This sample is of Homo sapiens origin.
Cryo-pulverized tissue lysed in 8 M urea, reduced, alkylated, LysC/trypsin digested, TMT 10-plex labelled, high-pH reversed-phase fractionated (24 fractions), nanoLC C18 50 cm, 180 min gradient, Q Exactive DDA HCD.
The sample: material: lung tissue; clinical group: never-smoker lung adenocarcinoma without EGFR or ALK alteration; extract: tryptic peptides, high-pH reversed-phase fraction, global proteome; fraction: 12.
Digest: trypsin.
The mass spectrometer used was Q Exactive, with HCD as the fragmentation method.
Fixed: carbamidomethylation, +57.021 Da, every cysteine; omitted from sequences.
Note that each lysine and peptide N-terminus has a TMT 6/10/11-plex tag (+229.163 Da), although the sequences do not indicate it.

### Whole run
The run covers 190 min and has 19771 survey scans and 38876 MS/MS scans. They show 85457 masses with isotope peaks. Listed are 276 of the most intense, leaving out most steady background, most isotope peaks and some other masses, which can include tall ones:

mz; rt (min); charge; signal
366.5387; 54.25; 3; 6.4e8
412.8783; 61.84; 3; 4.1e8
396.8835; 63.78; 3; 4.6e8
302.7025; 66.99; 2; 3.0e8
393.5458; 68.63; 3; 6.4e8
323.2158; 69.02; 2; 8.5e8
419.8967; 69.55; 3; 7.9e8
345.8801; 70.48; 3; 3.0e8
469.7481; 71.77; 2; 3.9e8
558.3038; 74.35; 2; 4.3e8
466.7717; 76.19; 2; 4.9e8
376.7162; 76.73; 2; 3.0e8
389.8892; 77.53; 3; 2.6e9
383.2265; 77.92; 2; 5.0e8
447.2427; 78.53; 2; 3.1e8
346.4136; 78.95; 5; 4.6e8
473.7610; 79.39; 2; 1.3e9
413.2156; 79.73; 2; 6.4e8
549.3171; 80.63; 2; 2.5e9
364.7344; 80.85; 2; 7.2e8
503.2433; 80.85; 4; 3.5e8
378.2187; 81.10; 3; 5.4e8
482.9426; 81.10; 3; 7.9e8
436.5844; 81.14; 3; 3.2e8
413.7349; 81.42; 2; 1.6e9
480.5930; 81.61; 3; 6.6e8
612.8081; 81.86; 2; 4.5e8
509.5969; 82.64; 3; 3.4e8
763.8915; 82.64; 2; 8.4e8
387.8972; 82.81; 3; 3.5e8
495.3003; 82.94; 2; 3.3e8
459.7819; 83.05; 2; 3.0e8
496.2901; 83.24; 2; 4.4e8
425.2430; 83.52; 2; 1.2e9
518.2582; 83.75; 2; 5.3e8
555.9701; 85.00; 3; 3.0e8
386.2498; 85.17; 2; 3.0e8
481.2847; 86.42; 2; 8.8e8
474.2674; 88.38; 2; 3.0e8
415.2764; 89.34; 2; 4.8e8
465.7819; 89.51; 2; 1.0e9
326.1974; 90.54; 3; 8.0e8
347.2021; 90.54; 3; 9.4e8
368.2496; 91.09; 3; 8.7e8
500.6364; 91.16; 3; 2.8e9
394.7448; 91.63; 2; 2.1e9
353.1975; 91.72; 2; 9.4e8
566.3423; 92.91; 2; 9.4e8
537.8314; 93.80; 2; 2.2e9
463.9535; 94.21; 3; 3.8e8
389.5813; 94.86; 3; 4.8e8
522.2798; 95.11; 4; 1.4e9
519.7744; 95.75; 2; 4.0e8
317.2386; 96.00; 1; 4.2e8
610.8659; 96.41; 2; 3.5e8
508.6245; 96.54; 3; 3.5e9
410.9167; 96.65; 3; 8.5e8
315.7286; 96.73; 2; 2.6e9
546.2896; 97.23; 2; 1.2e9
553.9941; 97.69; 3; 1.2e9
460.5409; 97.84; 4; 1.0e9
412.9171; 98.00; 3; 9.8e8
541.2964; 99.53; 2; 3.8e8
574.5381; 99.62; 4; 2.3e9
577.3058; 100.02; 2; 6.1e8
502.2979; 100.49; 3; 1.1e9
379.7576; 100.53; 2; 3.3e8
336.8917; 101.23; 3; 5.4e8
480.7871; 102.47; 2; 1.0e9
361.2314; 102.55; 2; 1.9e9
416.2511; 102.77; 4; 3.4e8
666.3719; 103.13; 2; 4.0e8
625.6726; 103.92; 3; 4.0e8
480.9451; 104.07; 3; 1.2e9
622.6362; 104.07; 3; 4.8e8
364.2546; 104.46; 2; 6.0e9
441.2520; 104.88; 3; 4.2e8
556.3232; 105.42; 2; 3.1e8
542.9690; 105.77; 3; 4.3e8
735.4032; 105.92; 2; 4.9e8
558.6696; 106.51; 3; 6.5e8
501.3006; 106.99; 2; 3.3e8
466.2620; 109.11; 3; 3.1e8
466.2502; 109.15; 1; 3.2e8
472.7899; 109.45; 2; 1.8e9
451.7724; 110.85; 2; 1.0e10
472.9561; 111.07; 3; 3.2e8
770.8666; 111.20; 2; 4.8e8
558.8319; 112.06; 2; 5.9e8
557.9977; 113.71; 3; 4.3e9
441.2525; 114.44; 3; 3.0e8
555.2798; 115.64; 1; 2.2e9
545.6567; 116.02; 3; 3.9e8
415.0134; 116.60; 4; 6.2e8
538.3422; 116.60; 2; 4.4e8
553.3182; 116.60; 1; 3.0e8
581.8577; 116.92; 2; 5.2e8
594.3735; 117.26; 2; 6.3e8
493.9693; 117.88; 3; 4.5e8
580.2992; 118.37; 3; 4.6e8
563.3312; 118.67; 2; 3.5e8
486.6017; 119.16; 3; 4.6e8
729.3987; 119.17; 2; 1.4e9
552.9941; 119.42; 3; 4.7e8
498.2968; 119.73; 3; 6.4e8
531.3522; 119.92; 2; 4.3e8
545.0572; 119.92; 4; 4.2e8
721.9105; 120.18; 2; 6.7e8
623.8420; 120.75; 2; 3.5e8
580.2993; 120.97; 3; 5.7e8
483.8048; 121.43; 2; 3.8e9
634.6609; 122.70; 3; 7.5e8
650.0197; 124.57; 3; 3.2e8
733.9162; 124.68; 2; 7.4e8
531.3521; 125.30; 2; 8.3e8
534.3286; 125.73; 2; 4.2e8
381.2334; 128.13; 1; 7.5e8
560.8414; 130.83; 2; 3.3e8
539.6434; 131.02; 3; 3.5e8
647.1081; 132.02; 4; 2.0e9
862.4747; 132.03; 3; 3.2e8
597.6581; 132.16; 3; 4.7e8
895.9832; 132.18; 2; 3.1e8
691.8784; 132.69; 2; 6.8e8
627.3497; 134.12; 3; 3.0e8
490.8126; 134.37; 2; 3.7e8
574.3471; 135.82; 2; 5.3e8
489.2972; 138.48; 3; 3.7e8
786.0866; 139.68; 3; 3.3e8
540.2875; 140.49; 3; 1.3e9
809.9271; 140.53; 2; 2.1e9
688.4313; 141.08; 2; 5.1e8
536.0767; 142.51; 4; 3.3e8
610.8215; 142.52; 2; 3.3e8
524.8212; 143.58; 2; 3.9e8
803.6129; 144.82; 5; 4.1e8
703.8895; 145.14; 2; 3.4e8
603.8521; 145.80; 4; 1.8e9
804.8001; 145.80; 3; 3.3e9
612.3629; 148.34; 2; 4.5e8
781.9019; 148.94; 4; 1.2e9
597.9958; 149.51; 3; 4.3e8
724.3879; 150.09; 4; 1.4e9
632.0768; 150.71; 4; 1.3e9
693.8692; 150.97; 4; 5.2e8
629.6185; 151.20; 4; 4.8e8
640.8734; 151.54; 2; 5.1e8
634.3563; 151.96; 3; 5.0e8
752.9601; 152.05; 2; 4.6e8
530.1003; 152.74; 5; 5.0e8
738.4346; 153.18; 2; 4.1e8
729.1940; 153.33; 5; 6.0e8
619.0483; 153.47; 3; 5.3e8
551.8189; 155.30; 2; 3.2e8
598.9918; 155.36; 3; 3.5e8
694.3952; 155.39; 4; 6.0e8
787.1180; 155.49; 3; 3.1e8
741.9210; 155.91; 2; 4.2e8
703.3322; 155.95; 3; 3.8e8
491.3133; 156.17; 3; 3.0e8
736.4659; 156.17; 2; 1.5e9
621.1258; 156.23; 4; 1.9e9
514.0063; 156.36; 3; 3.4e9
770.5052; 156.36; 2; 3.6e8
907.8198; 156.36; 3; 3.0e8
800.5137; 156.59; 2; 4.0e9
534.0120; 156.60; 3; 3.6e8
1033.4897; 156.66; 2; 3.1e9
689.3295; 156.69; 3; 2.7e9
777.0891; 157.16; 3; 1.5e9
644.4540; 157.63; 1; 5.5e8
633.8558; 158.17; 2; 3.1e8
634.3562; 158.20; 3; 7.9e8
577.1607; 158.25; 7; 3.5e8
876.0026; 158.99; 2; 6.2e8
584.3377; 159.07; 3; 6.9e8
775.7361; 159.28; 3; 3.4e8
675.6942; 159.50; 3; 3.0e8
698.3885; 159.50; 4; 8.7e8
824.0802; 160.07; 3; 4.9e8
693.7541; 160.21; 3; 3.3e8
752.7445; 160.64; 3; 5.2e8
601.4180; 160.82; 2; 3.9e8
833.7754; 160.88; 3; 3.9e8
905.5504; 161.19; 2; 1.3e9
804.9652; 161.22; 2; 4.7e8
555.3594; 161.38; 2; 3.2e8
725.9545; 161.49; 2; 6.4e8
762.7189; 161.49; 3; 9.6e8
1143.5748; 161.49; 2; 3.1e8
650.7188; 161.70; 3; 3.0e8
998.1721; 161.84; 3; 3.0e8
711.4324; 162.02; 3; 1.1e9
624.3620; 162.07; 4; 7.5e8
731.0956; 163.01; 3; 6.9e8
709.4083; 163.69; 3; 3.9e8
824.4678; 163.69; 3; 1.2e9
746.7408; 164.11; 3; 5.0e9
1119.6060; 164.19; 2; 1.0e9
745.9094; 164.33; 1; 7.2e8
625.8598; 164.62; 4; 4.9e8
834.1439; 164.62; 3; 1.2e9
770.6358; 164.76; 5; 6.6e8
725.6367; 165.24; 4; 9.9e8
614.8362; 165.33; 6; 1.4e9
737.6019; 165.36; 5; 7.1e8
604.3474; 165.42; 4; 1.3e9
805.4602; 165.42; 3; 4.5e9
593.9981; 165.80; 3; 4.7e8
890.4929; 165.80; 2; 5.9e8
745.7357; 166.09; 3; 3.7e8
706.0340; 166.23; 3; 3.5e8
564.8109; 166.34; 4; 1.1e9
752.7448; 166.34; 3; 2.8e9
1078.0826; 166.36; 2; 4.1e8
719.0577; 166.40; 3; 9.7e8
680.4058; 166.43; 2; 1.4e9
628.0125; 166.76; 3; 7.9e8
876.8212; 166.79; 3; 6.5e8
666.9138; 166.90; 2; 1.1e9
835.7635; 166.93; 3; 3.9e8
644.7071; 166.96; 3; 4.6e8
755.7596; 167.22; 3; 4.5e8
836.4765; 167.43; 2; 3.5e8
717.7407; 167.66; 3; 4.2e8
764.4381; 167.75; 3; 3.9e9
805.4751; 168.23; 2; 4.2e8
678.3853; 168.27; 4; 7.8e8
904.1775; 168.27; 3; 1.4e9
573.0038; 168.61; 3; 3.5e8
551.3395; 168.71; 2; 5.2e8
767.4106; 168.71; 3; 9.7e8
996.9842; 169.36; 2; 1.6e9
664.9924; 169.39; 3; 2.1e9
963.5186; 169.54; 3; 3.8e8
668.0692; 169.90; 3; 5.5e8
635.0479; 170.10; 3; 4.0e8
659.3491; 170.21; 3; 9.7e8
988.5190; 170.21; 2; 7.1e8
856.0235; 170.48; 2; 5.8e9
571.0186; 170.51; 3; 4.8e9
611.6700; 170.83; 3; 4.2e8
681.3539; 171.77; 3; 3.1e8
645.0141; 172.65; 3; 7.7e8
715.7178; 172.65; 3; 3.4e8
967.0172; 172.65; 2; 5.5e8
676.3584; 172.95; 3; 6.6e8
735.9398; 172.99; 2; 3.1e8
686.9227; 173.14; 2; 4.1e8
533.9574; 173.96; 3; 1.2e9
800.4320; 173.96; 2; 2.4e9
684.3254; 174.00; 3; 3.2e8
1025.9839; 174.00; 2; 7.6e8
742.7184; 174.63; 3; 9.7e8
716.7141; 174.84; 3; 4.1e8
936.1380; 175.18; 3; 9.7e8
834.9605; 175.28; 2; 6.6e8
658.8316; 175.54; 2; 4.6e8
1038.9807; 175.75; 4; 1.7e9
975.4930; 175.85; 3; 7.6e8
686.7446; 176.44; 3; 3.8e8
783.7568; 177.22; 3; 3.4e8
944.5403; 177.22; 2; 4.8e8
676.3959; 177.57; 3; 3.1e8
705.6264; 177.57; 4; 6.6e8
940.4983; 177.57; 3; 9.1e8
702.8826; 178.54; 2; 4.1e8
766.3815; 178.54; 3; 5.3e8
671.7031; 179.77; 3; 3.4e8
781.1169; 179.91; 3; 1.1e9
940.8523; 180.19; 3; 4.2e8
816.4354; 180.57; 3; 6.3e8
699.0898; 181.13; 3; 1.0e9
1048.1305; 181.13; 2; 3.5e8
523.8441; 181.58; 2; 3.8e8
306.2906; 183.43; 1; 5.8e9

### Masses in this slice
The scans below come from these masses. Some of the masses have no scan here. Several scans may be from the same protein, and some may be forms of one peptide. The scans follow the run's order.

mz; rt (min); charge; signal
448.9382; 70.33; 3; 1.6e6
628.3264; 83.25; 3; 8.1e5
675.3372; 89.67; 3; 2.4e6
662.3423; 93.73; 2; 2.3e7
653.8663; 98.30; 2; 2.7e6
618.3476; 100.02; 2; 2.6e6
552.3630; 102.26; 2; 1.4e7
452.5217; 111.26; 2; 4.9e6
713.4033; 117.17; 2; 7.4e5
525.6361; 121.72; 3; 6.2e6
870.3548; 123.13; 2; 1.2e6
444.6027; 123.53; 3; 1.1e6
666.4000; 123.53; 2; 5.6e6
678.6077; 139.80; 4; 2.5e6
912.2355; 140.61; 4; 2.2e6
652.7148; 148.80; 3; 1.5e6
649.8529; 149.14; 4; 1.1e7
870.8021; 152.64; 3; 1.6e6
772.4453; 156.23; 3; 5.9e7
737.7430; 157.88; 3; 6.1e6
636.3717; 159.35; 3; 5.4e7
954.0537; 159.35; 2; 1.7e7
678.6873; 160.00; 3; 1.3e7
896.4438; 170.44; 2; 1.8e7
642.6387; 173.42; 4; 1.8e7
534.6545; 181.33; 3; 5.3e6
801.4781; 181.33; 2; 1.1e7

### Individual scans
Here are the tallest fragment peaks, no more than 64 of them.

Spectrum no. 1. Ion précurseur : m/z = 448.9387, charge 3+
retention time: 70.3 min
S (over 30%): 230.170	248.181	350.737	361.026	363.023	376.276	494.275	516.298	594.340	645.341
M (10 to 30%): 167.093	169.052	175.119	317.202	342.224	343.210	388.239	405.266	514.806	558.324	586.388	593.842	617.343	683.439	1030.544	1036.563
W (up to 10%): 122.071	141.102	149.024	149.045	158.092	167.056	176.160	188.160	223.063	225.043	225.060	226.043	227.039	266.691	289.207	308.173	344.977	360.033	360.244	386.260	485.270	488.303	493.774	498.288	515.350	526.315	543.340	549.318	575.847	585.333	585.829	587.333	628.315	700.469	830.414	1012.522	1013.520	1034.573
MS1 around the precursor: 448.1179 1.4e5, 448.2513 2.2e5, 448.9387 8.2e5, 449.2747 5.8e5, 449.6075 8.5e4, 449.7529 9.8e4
First choice: SAQEPARK, 0.98
From: DnaJ homolog subfamily B member 1 (DNAJB1, P25685)
Annotated peaks:
- cleaved tag, 230.170
- y2 2+, 266.691
- a1, 289.207
- b1, 317.202
- y4-NH3 2+, 342.224
- y4 2+, 350.737
- a2, 360.244
- y1, 376.276
- b2, 388.239
- b7 2+, 485.270
- a3, 488.303
- b3-H2O, 498.288
- y7 2+, 514.806
- y2-NH3, 515.350
- b3, 516.298
- y3-NH3, 586.388
- a4, 617.343
- b4-NH3, 628.315
- b4, 645.341
- y4-NH3, 683.439
- y4, 700.469

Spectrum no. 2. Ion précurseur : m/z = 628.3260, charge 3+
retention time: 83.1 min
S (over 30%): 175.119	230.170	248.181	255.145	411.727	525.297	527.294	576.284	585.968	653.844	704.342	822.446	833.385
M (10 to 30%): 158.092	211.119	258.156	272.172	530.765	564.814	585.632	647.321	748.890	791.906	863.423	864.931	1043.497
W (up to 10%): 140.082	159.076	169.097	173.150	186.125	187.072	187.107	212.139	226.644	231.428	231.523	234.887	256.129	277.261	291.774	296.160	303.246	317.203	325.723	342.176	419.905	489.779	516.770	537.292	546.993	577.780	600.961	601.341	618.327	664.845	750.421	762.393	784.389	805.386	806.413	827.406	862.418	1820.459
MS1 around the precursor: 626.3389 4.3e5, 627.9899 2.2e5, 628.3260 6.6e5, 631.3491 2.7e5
First choice: SGSDAGEARPPTPASPR as its M+1 isotope, 0.99
From: Signal-induced proliferation-associated protein 1 (SIPA1, Q96FS4)
Annotated peaks:
- y1-NH3, 158.092
- AS internal, 159.076
- PA internal, 169.097
- y1, 175.119
- DA internal, 187.072
- cleaved tag, 230.170
- y2-NH3, 255.145
- PAS internal, 256.129
- y2, 272.172
- PPT internal, 296.160
- b1, 317.203
- y3-NH3, 342.176
- y8 2+, 411.727
- y9 2+, 489.779
- y10 2+, 525.297
- y5, 527.294
- b9 2+, 530.765
- b4, 576.284
- y12 2+, 618.327
- b5, 647.321
- y13 2+, 653.844
- b6, 704.342
- b14 2+, 762.393
- a7, 805.386
- y8, 822.446
- b7, 833.385
- b9-NH3, 1043.497

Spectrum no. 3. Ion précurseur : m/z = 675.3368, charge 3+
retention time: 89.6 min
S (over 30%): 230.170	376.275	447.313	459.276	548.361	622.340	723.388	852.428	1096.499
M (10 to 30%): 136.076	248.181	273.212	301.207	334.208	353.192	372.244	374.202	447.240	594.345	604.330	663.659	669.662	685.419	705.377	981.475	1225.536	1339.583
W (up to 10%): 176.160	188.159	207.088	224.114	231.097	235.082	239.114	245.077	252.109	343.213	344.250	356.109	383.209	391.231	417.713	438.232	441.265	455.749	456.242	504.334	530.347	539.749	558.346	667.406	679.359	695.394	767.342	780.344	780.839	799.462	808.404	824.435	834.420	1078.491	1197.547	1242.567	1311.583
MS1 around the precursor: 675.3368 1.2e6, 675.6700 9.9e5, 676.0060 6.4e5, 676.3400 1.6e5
First choice: AASYTEEDENHTAK, 0.99
From: Desmoglein-2 (DSG2, Q14126)
Annotated peaks:
- imm(Y), 136.076
- NH-CO internal, 224.114
- cleaved tag, 230.170
- TE internal, 231.097
- HT internal, 239.114
- ED internal, 245.077
- NH internal, 252.109
- a1, 273.212
- b1, 301.207
- y4-H2O 2+, 334.208
- y4 2+, 343.213
- a2, 344.250
- b2, 372.244
- y1, 376.275
- y5-H2O 2+, 391.231
- b3-H2O, 441.265
- y2, 447.313
- y6-H2O 2+, 455.749
- y6-NH3 2+, 456.242
- b3, 459.276
- y3-H2O, 530.347
- y3, 548.361
- a4, 594.345
- b4-H2O, 604.330
- b4, 622.340
- y4-H2O, 667.406
- precursor-NH3 3+, 669.662
- y4, 685.419
- a5, 695.394
- b5-H2O, 705.377
- b5, 723.388
- b12-H2O 2+, 780.344
- b12-NH3 2+, 780.839
- y5, 799.462
- a6, 824.435
- b6-H2O, 834.420
- b6, 852.428
- b7, 981.475
- b8-H2O, 1078.491
- b8, 1096.499
- a9, 1197.547
- b9, 1225.536
- a10, 1311.583
- b10, 1339.583

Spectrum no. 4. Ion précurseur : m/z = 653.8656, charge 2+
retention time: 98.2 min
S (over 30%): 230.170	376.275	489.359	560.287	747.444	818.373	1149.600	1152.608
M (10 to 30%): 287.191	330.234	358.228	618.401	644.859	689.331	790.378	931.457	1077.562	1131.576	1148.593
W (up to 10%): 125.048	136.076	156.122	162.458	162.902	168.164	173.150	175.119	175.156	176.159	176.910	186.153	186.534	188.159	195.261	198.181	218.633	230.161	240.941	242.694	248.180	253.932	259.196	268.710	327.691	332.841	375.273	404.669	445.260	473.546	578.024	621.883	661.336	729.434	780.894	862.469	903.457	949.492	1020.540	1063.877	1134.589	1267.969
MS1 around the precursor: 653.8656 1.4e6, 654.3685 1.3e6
First choice: GASDEEIK, 0.99
From: DnaJ homolog subfamily B member 1 (DNAJB1, P25685)
Annotated peaks:
- cleaved tag, 230.170
- a1, 259.196
- b1, 287.191
- a2, 330.234
- b2, 358.228
- y1, 376.275
- b3, 445.260
- y2, 489.359
- b4, 560.287
- y3, 618.401
- precursor-H2O 2+, 644.859
- a5, 661.336
- b5, 689.331
- y4-H2O, 729.434
- y4, 747.444
- a6, 790.378
- b6, 818.373
- y5, 862.469
- a7, 903.457
- b7, 931.457
- y7, 1020.540

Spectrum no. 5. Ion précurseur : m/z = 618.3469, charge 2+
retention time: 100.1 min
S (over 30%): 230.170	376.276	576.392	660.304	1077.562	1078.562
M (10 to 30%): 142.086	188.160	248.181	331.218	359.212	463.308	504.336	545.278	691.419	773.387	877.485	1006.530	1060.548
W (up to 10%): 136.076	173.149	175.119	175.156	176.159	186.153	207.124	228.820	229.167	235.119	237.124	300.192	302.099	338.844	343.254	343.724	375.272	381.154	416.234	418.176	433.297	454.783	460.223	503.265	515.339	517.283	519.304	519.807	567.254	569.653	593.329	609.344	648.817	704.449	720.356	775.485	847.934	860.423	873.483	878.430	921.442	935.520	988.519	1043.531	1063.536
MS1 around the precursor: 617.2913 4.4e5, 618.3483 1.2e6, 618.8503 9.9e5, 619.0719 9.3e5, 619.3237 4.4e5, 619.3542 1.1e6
First choice: EGEDLSK, 0.99
From: Desmoglein-2 (DSG2, Q14126) (or a close relative)
Annotated peaks:
- cleaved tag, 230.170
- GED internal, 302.099
- a1, 331.218
- b1, 359.212
- y1, 376.276
- b2, 416.234
- y2, 463.308
- a3, 517.283
- b3, 545.278
- y3, 576.392
- precursor-H2O 2+, 609.344
- b4, 660.304
- y4, 691.419
- b5, 773.387
- b6, 860.423
- y6, 877.485

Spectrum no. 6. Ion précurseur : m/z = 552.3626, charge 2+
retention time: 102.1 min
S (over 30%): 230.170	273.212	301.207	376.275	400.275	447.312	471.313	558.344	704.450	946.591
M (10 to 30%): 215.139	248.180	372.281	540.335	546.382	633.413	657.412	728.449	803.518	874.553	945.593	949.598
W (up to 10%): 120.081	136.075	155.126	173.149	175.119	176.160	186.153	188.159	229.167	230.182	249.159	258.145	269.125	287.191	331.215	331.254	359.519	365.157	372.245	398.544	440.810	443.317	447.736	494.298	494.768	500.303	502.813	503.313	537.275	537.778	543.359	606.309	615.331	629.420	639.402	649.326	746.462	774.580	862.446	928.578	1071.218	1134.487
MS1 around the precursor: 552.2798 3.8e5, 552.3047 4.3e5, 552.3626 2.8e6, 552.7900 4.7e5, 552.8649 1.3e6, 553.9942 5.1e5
First choice: AVASVAK, 0.99
From: Succinate--CoA ligase [GDP-forming] subunit beta, mitochondrial (SUCLG2, Q96I99)
Annotated peaks:
- cleaved tag, 230.170
- VAS internal, 258.145
- a1, 273.212
- b1, 301.207
- a2, 372.281
- y1, 376.275
- b2, 400.275
- a3, 443.317
- y2, 447.312
- b3, 471.313
- b4-H2O, 540.335
- precursor-H2O 2+, 543.359
- y3, 546.382
- b4, 558.344
- a5, 629.420
- y4, 633.413
- b5-H2O, 639.402
- b5, 657.412
- y5, 704.450
- b6, 728.449
- y6, 803.518

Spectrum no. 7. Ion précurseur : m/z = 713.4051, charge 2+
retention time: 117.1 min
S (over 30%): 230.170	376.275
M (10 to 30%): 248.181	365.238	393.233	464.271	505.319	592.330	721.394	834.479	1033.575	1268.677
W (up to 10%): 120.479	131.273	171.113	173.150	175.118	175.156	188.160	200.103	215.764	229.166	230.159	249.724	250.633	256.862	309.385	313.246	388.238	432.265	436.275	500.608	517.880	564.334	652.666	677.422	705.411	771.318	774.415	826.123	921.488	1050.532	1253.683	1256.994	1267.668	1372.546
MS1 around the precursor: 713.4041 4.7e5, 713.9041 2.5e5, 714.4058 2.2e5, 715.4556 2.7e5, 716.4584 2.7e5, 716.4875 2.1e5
First choice: YAQLSEEK, 0.99
From: Caspase recruitment domain-containing protein 11 (CARD11, Q9BXL7)
Annotated peaks:
- AQ internal, 200.103
- cleaved tag, 230.170
- a1, 365.238
- y1, 376.275
- b1, 393.233
- a2, 436.275
- b2, 464.271
- y2, 505.319
- a3, 564.334
- b3, 592.330
- a4, 677.422
- b4, 705.411
- y4, 721.394
- y5, 834.479
- b6, 921.488
- y7, 1033.575
- b7, 1050.532

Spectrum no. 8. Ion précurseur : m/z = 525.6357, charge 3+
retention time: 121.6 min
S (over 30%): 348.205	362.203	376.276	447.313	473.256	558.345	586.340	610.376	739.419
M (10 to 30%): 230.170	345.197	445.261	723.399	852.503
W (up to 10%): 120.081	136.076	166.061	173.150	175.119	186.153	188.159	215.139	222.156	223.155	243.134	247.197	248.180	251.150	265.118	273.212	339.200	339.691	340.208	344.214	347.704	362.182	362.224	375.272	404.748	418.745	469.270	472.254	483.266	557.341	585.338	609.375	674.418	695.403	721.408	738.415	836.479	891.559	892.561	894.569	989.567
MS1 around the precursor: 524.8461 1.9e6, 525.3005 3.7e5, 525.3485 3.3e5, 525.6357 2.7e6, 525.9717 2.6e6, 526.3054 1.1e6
First choice: DQLHLEYAK, 0.99
From: Alpha-actinin-4 (ACTN4, O43707)
Annotated peaks:
- imm(Y), 136.076
- LE-CO internal, 215.139
- LH-CO internal, 223.155
- cleaved tag, 230.170
- LE internal, 243.134
- LH internal, 251.150
- b1, 345.197
- b4 2+, 362.203
- y1, 376.276
- b5 2+, 418.745
- a2, 445.261
- y2, 447.313
- b2, 473.256
- b6 2+, 483.266
- a3, 558.345
- b3, 586.340
- y3, 610.376
- a4, 695.403
- y4-H2O, 721.408
- b4, 723.399
- y4, 739.419
- b5, 836.479
- y5, 852.503
- y6, 989.567

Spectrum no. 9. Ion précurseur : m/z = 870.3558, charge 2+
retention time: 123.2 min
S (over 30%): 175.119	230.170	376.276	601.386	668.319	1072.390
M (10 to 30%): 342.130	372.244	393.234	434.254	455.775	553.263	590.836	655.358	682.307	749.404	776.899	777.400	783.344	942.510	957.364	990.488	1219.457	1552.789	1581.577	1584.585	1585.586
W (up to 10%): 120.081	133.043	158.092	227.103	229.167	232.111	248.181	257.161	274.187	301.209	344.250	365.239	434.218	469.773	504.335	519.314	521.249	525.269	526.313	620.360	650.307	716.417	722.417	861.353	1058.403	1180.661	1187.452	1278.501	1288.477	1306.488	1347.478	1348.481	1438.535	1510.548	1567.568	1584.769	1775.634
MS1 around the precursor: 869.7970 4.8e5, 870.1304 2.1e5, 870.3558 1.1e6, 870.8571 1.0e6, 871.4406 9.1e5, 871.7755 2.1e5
First choice: YCECDDFSCVR, 0.99
From: Integrin beta-3 (ITGB3, P05106)
Annotated peaks:
- imm(F), 120.081
- imm(C(cam)), 133.043
- y1-NH3, 158.092
- y1, 175.119
- cleaved tag, 230.170
- y2-NH3, 257.161
- y2, 274.187
- a1, 365.239
- b1, 393.234
- y3, 434.218
- y4, 521.249
- a2, 525.269
- b2, 553.263
- y5-H2O, 650.307
- y5, 668.319
- b3, 682.307
- y6, 783.344
- precursor-H2O 2+, 861.353
- b5, 957.364
- y8, 1058.403
- b6, 1072.390
- y9, 1187.452
- b7, 1219.457
- a8, 1278.501
- b8-H2O, 1288.477
- b8, 1306.488
- y10, 1347.478

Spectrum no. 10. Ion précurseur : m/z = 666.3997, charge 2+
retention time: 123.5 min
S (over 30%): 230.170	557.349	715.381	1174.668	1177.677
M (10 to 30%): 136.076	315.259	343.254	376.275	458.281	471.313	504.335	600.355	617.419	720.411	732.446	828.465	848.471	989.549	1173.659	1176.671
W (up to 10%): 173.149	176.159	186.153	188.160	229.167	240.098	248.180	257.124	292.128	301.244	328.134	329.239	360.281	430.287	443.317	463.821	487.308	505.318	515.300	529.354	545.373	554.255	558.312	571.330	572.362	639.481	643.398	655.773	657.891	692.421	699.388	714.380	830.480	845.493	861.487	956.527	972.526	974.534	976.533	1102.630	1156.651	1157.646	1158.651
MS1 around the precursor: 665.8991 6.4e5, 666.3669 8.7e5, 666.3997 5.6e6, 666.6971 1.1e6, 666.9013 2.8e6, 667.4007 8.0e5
First choice: LQEDLQK, 0.99
From: Signal-induced proliferation-associated protein 1 (SIPA1, Q96FS4) (or a close relative)
Annotated peaks:
- cleaved tag, 230.170
- a1, 315.259
- b1, 343.254
- y1, 376.275
- a2, 443.317
- b2, 471.313
- y2-NH3, 487.308
- y2, 504.335
- a3, 572.362
- b3, 600.355
- y3, 617.419
- precursor-NH3 2+, 657.891
- b4, 715.381
- y4, 732.446
- b5, 828.465
- y5, 861.487
- b6, 956.527
- y6-NH3, 972.526
- y6, 989.549

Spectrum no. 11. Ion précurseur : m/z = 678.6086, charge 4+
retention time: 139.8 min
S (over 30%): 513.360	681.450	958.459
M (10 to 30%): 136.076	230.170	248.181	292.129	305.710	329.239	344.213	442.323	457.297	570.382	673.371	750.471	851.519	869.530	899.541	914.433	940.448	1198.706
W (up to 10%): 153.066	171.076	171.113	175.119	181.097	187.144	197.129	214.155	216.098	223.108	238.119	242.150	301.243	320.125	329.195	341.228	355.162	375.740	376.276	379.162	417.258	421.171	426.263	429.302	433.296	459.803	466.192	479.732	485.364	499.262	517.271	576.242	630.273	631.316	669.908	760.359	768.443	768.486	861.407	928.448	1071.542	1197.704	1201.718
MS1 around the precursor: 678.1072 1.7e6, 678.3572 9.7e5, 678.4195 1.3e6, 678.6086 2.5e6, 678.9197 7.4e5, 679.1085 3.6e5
First choice: VLAPASTLQSSYQIPTENSM(ox)TAR as its M+1 isotope, 0.80; alternatively VLAPASTLQSSYQIP(ox)TENSMTAR as its M+1 isotope, 0.05
The doubt is over which residue is modified.
From: Desmoglein-2 (DSG2, Q14126)
Annotated peaks (best match):
- imm(Y), 136.076
- y1, 175.119
- cleaved tag, 230.170
- a1, 301.243
- M(ox)TA internal, 320.125
- y3-H2O, 329.195
- b1, 329.239
- SYQ internal, 379.162
- b2, 442.323
- QSSY internal, 466.192
- a3, 485.364
- b3, 513.360
- y5-CH4SO, 517.271
- y6-CH4SO, 631.316
- b5, 681.450
- b6-H2O, 750.471
- y7-CH4SO, 760.359
- b6, 768.486
- b7-H2O, 851.519
- y8-CH4SO, 861.407
- b7, 869.530
- y9-CH4SO, 958.459
- y10-CH4SO, 1071.542
- b10, 1197.704
- b10 13C, 1198.706

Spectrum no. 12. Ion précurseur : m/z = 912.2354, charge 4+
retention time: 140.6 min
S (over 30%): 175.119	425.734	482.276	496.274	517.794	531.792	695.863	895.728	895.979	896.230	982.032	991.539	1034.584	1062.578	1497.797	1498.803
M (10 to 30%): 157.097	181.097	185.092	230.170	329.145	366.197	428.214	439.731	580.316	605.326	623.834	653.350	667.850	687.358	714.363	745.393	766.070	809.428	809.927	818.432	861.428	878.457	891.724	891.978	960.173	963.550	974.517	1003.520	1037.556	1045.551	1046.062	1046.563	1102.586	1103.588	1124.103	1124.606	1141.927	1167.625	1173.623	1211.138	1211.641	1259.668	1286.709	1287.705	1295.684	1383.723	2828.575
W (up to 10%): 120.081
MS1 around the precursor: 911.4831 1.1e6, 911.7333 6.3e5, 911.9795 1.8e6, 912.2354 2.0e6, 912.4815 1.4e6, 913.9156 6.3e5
First choice: ERESFLAPSSGVQPTLAM(ox)PNIAVGQNVTVTER as its M+2 isotope, 0.75; alternatively ERESFLAPSSGVQP(ox)TLAMPNIAVGQNVTVTER as its M+2 isotope, 0.10
The doubt is over which residue is modified.
From: Desmoglein-2 (DSG2, Q14126)
Annotated peaks (best match):
- imm(F), 120.081
- GV internal, 157.097
- y1, 175.119
- PS internal, 185.092
- cleaved tag, 230.170
- PSSG internal, 329.145
- b4 2+, 366.197
- PSSGV internal, 428.214
- b5 2+, 439.731
- b6 2+, 496.274
- b7 2+, 531.792
- b8 2+, 580.316
- y5, 605.326
- b9 2+, 623.834
- b11 2+, 695.863
- b4-NH3, 714.363
- b12 2+, 745.393
- b13 2+, 809.428
- b13 2+ 13C, 809.927
- y7, 818.432
- b5-NH3, 861.428
- b5, 878.457
- precursor-CH4SO 4+, 895.728
- precursor-CH4SO 4+ 13C, 895.979
- precursor-CH4SO 4+ 13C2, 896.230
- a6, 963.550
- b6-NH3, 974.517
- b6, 991.539
- y9, 1003.520
- a7, 1034.584
- b7-NH3, 1045.551
- b7-NH3 13C, 1046.563
- b7, 1062.578
- y10, 1102.586
- y10 13C, 1103.588
- y11, 1173.623
- y12, 1286.709
- y12 13C, 1287.705
- y27 2+, 1383.723
- y14, 1497.797
- y14 13C, 1498.803

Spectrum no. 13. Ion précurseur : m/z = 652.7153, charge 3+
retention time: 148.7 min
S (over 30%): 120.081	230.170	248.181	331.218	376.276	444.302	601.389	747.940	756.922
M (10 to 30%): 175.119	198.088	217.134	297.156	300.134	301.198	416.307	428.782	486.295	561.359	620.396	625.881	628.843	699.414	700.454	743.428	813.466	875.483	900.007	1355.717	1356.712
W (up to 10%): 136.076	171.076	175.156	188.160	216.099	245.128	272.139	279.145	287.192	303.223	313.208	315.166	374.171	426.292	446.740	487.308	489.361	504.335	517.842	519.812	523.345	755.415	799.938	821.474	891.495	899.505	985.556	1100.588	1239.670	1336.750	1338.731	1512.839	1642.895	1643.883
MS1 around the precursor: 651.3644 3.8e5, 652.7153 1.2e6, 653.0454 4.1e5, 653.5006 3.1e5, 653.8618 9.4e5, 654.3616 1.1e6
First choice: TIPW(ox)LEDRVPQK, 0.45; alternatively TIP(ox)WLEDRVPQK, 0.30
The doubt is over which residue is modified.
From: Alpha-actinin-4 (ACTN4, O43707), if the peptide is right
Annotated peaks (best match):
- cleaved tag, 230.170
- PW(ox)-CO internal, 272.139
- PW(ox) internal, 300.134
- y3 2+, 301.198
- a1, 303.223
- b1, 331.218
- y1, 376.276
- a2, 416.307
- b2-H2O, 426.292
- y5 2+, 428.782
- b2, 444.302
- y6 2+, 486.295
- y2-NH3, 487.308
- y2, 504.335
- b3-H2O, 523.345
- y3, 601.389
- b8 2+, 628.843
- y4, 700.454
- b4, 743.428
- y10 2+, 756.922
- y11 2+, 813.466
- b6, 985.556
- b7, 1100.588
- b9-NH3, 1338.731
- y10, 1512.839

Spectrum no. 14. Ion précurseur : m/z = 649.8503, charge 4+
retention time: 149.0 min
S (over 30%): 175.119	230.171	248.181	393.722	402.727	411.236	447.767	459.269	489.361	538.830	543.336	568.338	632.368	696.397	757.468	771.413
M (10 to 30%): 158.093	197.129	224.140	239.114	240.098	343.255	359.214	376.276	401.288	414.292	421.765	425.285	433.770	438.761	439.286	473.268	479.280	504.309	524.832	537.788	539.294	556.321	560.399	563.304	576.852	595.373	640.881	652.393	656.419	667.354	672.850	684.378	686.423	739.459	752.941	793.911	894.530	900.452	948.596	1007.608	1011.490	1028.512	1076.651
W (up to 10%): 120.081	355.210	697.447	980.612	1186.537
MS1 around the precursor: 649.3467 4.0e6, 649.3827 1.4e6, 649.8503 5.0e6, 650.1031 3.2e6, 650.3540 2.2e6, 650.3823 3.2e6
First choice: IAEITHLQQQLQESQQM(ox)LGR, 0.99
From: Intersectin-1 (ITSN1, Q15811)
Annotated peaks:
- y1-NH3, 158.093
- y1, 175.119
- cleaved tag, 230.171
- b1, 343.255
- b2, 414.292
- b6-H2O 2+, 438.761
- b6 2+, 447.767
- b7 2+, 504.309
- b3, 543.336
- y5-CH4SO, 556.321
- b8 2+, 568.338
- b9 2+, 632.368
- b4, 656.419
- y6-CH4SO, 684.378
- b10 2+, 696.397
- b5-H2O, 739.459
- b11 2+, 752.941
- b5, 757.468
- y7-CH4SO, 771.413
- b6, 894.530
- y8-CH4SO, 900.452
- b7, 1007.608
- y9-CH4SO, 1028.512

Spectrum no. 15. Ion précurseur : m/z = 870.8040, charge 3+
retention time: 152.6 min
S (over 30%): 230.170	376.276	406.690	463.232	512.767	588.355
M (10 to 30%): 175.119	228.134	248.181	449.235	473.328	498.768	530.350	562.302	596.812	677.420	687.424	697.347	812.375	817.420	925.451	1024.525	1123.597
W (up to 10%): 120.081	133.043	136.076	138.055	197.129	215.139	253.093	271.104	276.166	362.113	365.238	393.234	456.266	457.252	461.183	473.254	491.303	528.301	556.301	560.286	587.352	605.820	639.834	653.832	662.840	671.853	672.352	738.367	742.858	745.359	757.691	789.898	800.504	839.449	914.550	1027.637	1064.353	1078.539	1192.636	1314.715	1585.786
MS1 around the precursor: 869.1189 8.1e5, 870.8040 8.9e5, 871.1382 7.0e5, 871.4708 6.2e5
First choice: NESHDIVVSNCVINLVPDK, 0.99
From: Arsenite methyltransferase (AS3MT, Q9HBK9)
Annotated peaks:
- imm(C(cam)), 133.043
- VP internal, 197.129
- IN internal, 228.134
- cleaved tag, 230.170
- HD internal, 253.093
- SNC internal, 362.113
- y1, 376.276
- b5 2+, 406.690
- VSNC internal, 461.183
- b6 2+, 463.232
- b2, 473.254
- y2, 491.303
- b7 2+, 512.767
- b3, 560.286
- b8 2+, 562.302
- y3, 588.355
- b9-H2O 2+, 596.812
- b9 2+, 605.820
- b10-H2O 2+, 653.832
- b10 2+, 662.840
- y4, 687.424
- b4, 697.347
- b11 2+, 742.858
- y5, 800.504
- b5, 812.375
- y6, 914.550
- b6, 925.451
- b7, 1024.525
- y7, 1027.637
- b8, 1123.597

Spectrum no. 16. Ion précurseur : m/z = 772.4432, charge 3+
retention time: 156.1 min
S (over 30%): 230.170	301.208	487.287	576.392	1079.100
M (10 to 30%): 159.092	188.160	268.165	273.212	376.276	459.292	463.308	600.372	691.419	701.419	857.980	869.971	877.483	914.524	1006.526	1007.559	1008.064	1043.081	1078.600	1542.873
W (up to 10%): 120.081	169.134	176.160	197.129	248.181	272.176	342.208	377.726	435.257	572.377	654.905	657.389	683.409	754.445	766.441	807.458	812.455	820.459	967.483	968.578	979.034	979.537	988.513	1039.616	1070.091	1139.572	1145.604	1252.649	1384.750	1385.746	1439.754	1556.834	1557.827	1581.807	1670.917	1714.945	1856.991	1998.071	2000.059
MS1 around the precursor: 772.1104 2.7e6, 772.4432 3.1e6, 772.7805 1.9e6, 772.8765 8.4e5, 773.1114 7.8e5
First choice: AWITAPVALREGEDLSK as its M+1 isotope, 0.99
From: Desmoglein-2 (DSG2, Q14126)
Annotated peaks:
- imm(W), 159.092
- PV-CO internal, 169.134
- PV internal, 197.129
- cleaved tag, 230.170
- APV internal, 268.165
- a1, 273.212
- b1, 301.208
- y1, 376.276
- a2, 459.292
- y2, 463.308
- b2, 487.287
- a3, 572.377
- y3, 576.392
- b3, 600.372
- b10 2+, 654.905
- b4-H2O, 683.409
- y4, 691.419
- b4, 701.419
- b5-H2O, 754.445
- precursor-NH3 3+, 766.441
- y13 2+, 807.458
- b13 2+, 812.455
- y5, 820.459
- y14 2+, 857.980
- b14 2+, 869.971
- y6, 877.483
- y15 2+, 914.524
- b7, 968.578
- y7-H2O, 988.513
- y7, 1006.526
- y16 2+, 1007.559
- y16 2+ 13C, 1008.064
- b8, 1039.616
- y8-NH3, 1145.604
- y12, 1542.873
- y14, 1714.945

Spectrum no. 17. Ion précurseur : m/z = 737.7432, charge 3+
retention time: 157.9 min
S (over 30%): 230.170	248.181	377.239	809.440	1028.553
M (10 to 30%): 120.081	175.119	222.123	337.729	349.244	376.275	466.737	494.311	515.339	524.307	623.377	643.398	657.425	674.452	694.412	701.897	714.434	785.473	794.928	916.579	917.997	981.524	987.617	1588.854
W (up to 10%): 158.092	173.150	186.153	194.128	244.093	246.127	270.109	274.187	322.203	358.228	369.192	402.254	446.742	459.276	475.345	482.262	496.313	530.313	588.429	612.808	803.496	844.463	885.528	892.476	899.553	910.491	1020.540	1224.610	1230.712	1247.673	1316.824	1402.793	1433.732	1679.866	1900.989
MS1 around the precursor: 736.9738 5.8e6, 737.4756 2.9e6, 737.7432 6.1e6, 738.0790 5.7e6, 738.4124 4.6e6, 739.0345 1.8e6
First choice: FFVADTANEALEAAKR, 0.99
From: Succinate--CoA ligase [GDP-forming] subunit beta, mitochondrial (SUCLG2, Q96I99)
Annotated peaks:
- imm(F), 120.081
- y1-NH3, 158.092
- y1, 175.119
- cleaved tag, 230.170
- NE internal, 244.093
- y4 2+, 337.729
- a1, 349.244
- b1, 377.239
- y5 2+, 402.254
- y7 2+, 494.311
- a2, 496.313
- b2, 524.307
- b3, 623.377
- y4-NH3, 657.425
- y4, 674.452
- b4, 694.412
- y11 2+, 701.897
- y13 2+, 794.928
- y5, 803.496
- b5, 809.440
- y14 2+, 844.463
- b6-H2O, 892.476
- y6-NH3, 899.553
- b6, 910.491
- y6, 916.579
- y15 2+, 917.997
- b7, 981.524
- y7, 987.617
- b9, 1224.610
- y9, 1230.712
- y11, 1402.793
- y13, 1588.854

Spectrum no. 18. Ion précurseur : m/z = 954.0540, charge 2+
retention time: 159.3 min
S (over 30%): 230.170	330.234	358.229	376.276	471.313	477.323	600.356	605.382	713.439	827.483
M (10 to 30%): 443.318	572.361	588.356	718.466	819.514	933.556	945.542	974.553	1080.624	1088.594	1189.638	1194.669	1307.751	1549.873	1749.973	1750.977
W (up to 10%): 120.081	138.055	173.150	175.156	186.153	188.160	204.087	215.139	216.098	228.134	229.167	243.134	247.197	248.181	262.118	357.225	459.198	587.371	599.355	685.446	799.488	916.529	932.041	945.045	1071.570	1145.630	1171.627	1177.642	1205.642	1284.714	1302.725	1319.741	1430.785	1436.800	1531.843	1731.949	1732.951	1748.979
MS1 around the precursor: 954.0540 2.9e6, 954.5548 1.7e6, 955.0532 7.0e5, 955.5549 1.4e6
First choice: QLEINFNTLQTK, 0.99
From: Alpha-actinin-4 (ACTN4, O43707) (or a close relative)
Annotated peaks:
- imm(F), 120.081
- TL internal, 215.139
- NT internal, 216.098
- IN internal, 228.134
- cleaved tag, 230.170
- LE internal, 243.134
- NF internal, 262.118
- a1, 330.234
- b1, 358.229
- y1, 376.276
- a2, 443.318
- b2, 471.313
- y2, 477.323
- a3, 572.361
- y3-H2O, 587.371
- y3-NH3, 588.356
- b3, 600.356
- y3, 605.382
- a4, 685.446
- b4, 713.439
- y4, 718.466
- a5, 799.488
- y5, 819.514
- b5, 827.483
- y6-NH3, 916.529
- y6, 933.556
- precursor-H2O 2+, 945.045
- precursor-NH3 2+, 945.542
- b6, 974.553
- b7-NH3, 1071.570
- y7, 1080.624
- b7, 1088.594
- b8-H2O, 1171.627
- y8-NH3, 1177.642
- b8, 1189.638
- y8, 1194.669
- b9-H2O, 1284.714
- b9, 1302.725
- y9, 1307.751
- b10, 1430.785
- y10, 1436.800
- b11, 1531.843
- y11, 1549.873

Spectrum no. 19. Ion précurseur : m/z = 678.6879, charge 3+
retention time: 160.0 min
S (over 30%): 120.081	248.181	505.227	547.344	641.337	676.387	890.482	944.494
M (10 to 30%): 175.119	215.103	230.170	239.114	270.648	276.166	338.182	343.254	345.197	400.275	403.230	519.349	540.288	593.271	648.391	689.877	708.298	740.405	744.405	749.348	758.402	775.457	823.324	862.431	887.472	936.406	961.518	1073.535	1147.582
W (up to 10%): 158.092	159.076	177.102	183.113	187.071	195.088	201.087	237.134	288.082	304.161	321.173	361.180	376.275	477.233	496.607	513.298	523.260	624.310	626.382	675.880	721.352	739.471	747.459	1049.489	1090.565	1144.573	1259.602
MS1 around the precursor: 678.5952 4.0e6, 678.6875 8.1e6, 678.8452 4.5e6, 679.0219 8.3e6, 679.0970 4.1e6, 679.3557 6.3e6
First choice: LGFEVDAEGFVTHVER, 0.99
From: Signal-induced proliferation-associated protein 1 (SIPA1, Q96FS4)
Annotated peaks:
- imm(F), 120.081
- y1-NH3, 158.092
- DA-CO internal, 159.076
- y1, 175.119
- DA internal, 187.071
- AE internal, 201.087
- VD internal, 215.103
- cleaved tag, 230.170
- HV internal, 237.134
- TH internal, 239.114
- y4 2+, 270.648
- y2, 304.161
- y5 2+, 321.173
- VTH internal, 338.182
- b1, 343.254
- b2, 400.275
- y3, 403.230
- a3, 519.349
- y4-NH3, 523.260
- y4, 540.288
- b3, 547.344
- y5-NH3, 624.310
- y5, 641.337
- a4, 648.391
- b4, 676.387
- y6, 740.405
- a5, 747.459
- b5, 775.457
- y7, 887.472
- b6, 890.482
- y8, 944.494
- b7, 961.518
- y9, 1073.535
- b8, 1090.565
- y10, 1144.573
- b9, 1147.582
- y11, 1259.602

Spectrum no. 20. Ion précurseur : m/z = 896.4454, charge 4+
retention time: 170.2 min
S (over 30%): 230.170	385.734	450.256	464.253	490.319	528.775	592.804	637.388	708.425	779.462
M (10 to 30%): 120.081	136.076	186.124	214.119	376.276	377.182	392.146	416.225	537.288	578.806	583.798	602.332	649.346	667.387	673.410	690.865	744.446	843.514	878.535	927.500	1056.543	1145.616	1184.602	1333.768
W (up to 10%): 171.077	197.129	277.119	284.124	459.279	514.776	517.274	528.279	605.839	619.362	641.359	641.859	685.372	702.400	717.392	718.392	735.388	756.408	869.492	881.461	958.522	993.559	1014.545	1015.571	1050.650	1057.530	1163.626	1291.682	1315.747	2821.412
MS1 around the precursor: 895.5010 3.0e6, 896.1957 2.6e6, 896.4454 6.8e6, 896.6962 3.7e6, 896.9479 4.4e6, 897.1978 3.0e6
First choice: STALAAVCQVIGM(ox)YDYTAQNDDELAFNK, 0.90
From: Intersectin-1 (ITSN1, Q15811)
Annotated peaks:
- imm(F), 120.081
- imm(Y), 136.076
- cleaved tag, 230.170
- y1, 376.276
- y2, 490.319
- y3, 637.388
- b5, 673.410
- y4, 708.425
- b6, 744.446
- b7, 843.514

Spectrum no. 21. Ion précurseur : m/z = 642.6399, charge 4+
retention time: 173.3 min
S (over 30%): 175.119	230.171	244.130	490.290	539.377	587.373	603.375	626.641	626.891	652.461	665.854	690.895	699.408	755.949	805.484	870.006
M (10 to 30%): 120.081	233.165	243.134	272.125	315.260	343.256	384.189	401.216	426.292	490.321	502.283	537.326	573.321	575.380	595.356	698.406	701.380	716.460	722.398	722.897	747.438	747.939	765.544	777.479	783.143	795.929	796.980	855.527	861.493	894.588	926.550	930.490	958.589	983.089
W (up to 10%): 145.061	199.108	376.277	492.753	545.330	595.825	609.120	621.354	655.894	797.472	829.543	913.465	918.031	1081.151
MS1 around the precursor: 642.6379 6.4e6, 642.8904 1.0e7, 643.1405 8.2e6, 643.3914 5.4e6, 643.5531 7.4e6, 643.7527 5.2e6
First choice: LM(ox)LLLEVISGERLPKPER, 0.99
From: Alpha-actinin-4 (ACTN4, O43707)
Annotated peaks:
- y1, 175.119
- cleaved tag, 230.171
- a1, 315.260
- b1, 343.256
- y3-NH3, 384.189
- y3, 401.216
- b2-CH4SO, 426.292
- b2, 490.290
- y12 3+, 537.326
- b3-CH4SO, 539.377
- a3, 575.380
- b3, 603.375
- precursor-CH4SO 4+, 626.641
- precursor-CH4SO 4+ 13C, 626.891
- b4-CH4SO, 652.461
- y9 2+, 655.894
- y10-NH3 2+, 690.895
- y10 2+, 699.408
- b4, 716.460
- y11-NH3 2+, 747.438
- y11-NH3 2+ 13C, 747.939
- y11 2+, 755.949
- b5-CH4SO, 765.544
- y12 2+, 805.484
- b5, 829.543
- y5, 855.527
- y13-NH3 2+, 861.493
- y13 2+, 870.006
- b6-CH4SO, 894.588
- y14-NH3 2+, 918.031
- y14 2+, 926.550
- b6, 958.589
- y15 2+, 983.089

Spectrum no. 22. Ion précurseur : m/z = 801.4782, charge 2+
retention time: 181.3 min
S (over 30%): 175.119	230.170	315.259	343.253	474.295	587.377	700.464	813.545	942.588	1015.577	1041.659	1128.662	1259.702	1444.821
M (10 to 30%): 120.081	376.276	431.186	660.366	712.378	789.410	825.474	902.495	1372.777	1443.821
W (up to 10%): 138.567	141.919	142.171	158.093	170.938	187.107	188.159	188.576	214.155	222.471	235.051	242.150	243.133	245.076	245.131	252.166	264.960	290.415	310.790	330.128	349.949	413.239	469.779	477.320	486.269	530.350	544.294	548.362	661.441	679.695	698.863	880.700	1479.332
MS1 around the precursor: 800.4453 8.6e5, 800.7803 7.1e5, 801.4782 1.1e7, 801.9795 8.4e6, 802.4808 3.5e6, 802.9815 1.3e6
First choice: LMLLLEVISGER, 0.99
From: Alpha-actinin-4 (ACTN4, O43707) (or a close relative)
Annotated peaks:
- y1-NH3, 158.093
- y1, 175.119
- cleaved tag, 230.170
- LE internal, 243.133
- ML internal, 245.131
- a1, 315.259
- b1, 343.253
- y4-NH3, 431.186
- b2, 474.295
- b3, 587.377
- y6, 660.366
- b4, 700.464
- y7, 789.410
- b5, 813.545
- y8, 902.495
- b6, 942.588
- y9, 1015.577
- b7, 1041.659
- y10, 1128.662
- y11, 1259.702

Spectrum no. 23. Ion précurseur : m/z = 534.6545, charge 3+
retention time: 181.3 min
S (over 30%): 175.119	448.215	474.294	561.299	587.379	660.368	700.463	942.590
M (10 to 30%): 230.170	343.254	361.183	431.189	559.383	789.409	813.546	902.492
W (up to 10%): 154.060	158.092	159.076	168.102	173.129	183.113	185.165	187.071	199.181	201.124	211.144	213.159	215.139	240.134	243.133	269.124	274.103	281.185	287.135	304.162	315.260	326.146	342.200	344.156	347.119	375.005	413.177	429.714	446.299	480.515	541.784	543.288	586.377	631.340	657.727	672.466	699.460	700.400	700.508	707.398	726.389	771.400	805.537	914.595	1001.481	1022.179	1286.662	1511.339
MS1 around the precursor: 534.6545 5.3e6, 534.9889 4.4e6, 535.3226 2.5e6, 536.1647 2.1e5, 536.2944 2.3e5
Same neutral mass as scan 22, at another charge and at about the same time. The peaks in common include scan 22's b3, b4, b5, b6, y1, y6, y7 and y8.
First choice: LMLLLEVISGER, 0.99
From: Alpha-actinin-4 (ACTN4, O43707) (or a close relative)
Annotated peaks:
- y1-NH3, 158.092
- GE-CO internal, 159.076
- IS-CO internal, 173.129
- y1, 175.119
- IS-H2O internal, 183.113
- VI-CO internal, 185.165
- GE internal, 187.071
- IS internal, 201.124
- VI internal, 213.159
- LE-CO internal, 215.139
- cleaved tag, 230.170
- LE internal, 243.133
- SGE internal, 274.103
- y2-NH3, 287.135
- y2, 304.162
- a1, 315.260
- LEV internal, 342.200
- b1, 343.254
- y3-NH3, 344.156
- y3, 361.183
- y4-NH3, 431.189
- a2, 446.299
- y4, 448.215
- b2, 474.294
- y5-H2O, 543.288
- a3, 559.383
- y5, 561.299
- b3, 587.379
- y6, 660.368
- a4, 672.466
- b4, 700.463
- y7-H2O, 771.400
- y7, 789.409
- b5, 813.546
- y8, 902.492
- a6, 914.595
- b6, 942.590

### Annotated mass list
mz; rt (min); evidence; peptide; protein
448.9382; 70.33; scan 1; SAQEPARK; DNAJB1
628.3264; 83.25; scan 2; SGSDAGEARPPTPASPR as its M+1 isotope; SIPA1
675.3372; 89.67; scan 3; AASYTEEDENHTAK; DSG2
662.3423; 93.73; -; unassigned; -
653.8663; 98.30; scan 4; GASDEEIK; DNAJB1
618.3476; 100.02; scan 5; EGEDLSK; DSG2 (or a close relative)
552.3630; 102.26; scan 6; AVASVAK; SUCLG2
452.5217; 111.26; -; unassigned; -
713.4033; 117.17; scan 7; YAQLSEEK; CARD11
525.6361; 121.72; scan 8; DQLHLEYAK; ACTN4
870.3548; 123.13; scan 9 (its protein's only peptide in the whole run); YCECDDFSCVR; ITGB3 (rests on one peptide)
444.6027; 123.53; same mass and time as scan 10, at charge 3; LQEDLQK; SIPA1 (or a close relative)
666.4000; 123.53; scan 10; LQEDLQK; SIPA1 (or a close relative)
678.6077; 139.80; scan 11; VLAPASTLQSSYQIPTENSM(ox)TAR as its M+1 isotope (site uncertain); DSG2
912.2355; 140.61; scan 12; ERESFLAPSSGVQPTLAM(ox)PNIAVGQNVTVTER as its M+2 isotope (site uncertain); DSG2
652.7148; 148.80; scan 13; TIPW(ox)LEDRVPQK (only a guess); ACTN4, if the peptide is right
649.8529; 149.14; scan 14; IAEITHLQQQLQESQQM(ox)LGR; ITSN1
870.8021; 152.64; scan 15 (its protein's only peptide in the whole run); NESHDIVVSNCVINLVPDK; AS3MT (rests on one peptide)
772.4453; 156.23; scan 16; AWITAPVALREGEDLSK as its M+1 isotope; DSG2
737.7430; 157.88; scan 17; FFVADTANEALEAAKR; SUCLG2
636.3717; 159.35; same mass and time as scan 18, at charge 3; QLEINFNTLQTK; ACTN4 (or a close relative)
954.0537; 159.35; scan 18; QLEINFNTLQTK; ACTN4 (or a close relative)
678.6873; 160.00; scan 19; LGFEVDAEGFVTHVER; SIPA1
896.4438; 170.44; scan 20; STALAAVCQVIGM(ox)YDYTAQNDDELAFNK; ITSN1
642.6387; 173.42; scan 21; LM(ox)LLLEVISGERLPKPER; ACTN4
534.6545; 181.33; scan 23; LMLLLEVISGER; ACTN4 (or a close relative)
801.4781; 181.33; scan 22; LMLLLEVISGER; ACTN4 (or a close relative)

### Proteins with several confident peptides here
- Scans 1 and 4: 2 peptides of DnaJ homolog subfamily B member 1 (DNAJB1, P25685). These scans cover residues 14-21 and 151-158 of its 340 residues.
- Scans 2, 10 and 19: 3 peptides of Signal-induced proliferation-associated protein 1 (SIPA1, Q96FS4). These scans cover residues 53-69, 698-713 and 988-994 of its 1042 residues. 1 of the peptides could also come from a close relative.
- Scans 3, 5, 11, 12 and 16: 5 peptides of Desmoglein-2 (DSG2, Q14126). These scans cover residues 50-66, 780-793 and 1018-1072 of its 1118 residues. 1 of the peptides could also come from a close relative.
- Scans 6 and 17: 2 peptides of Succinate--CoA ligase [GDP-forming] subunit beta, mitochondrial (SUCLG2, Q96I99). These scans cover residues 59-74 and 425-431 of its 432 residues.
- Scans 8, 18, 21, 22 and 23: 4 peptides of Alpha-actinin-4 (ACTN4, O43707). These scans cover residues 84-101, 352-363 and 527-535 of its 911 residues. 2 of the peptides could also come from a close relative. Scan 13 may belong here too.
- Scans 14 and 20: 2 peptides of Intersectin-1 (ITSN1, Q15811). These scans cover residues 521-540 and 1151-1178 of its 1721 residues.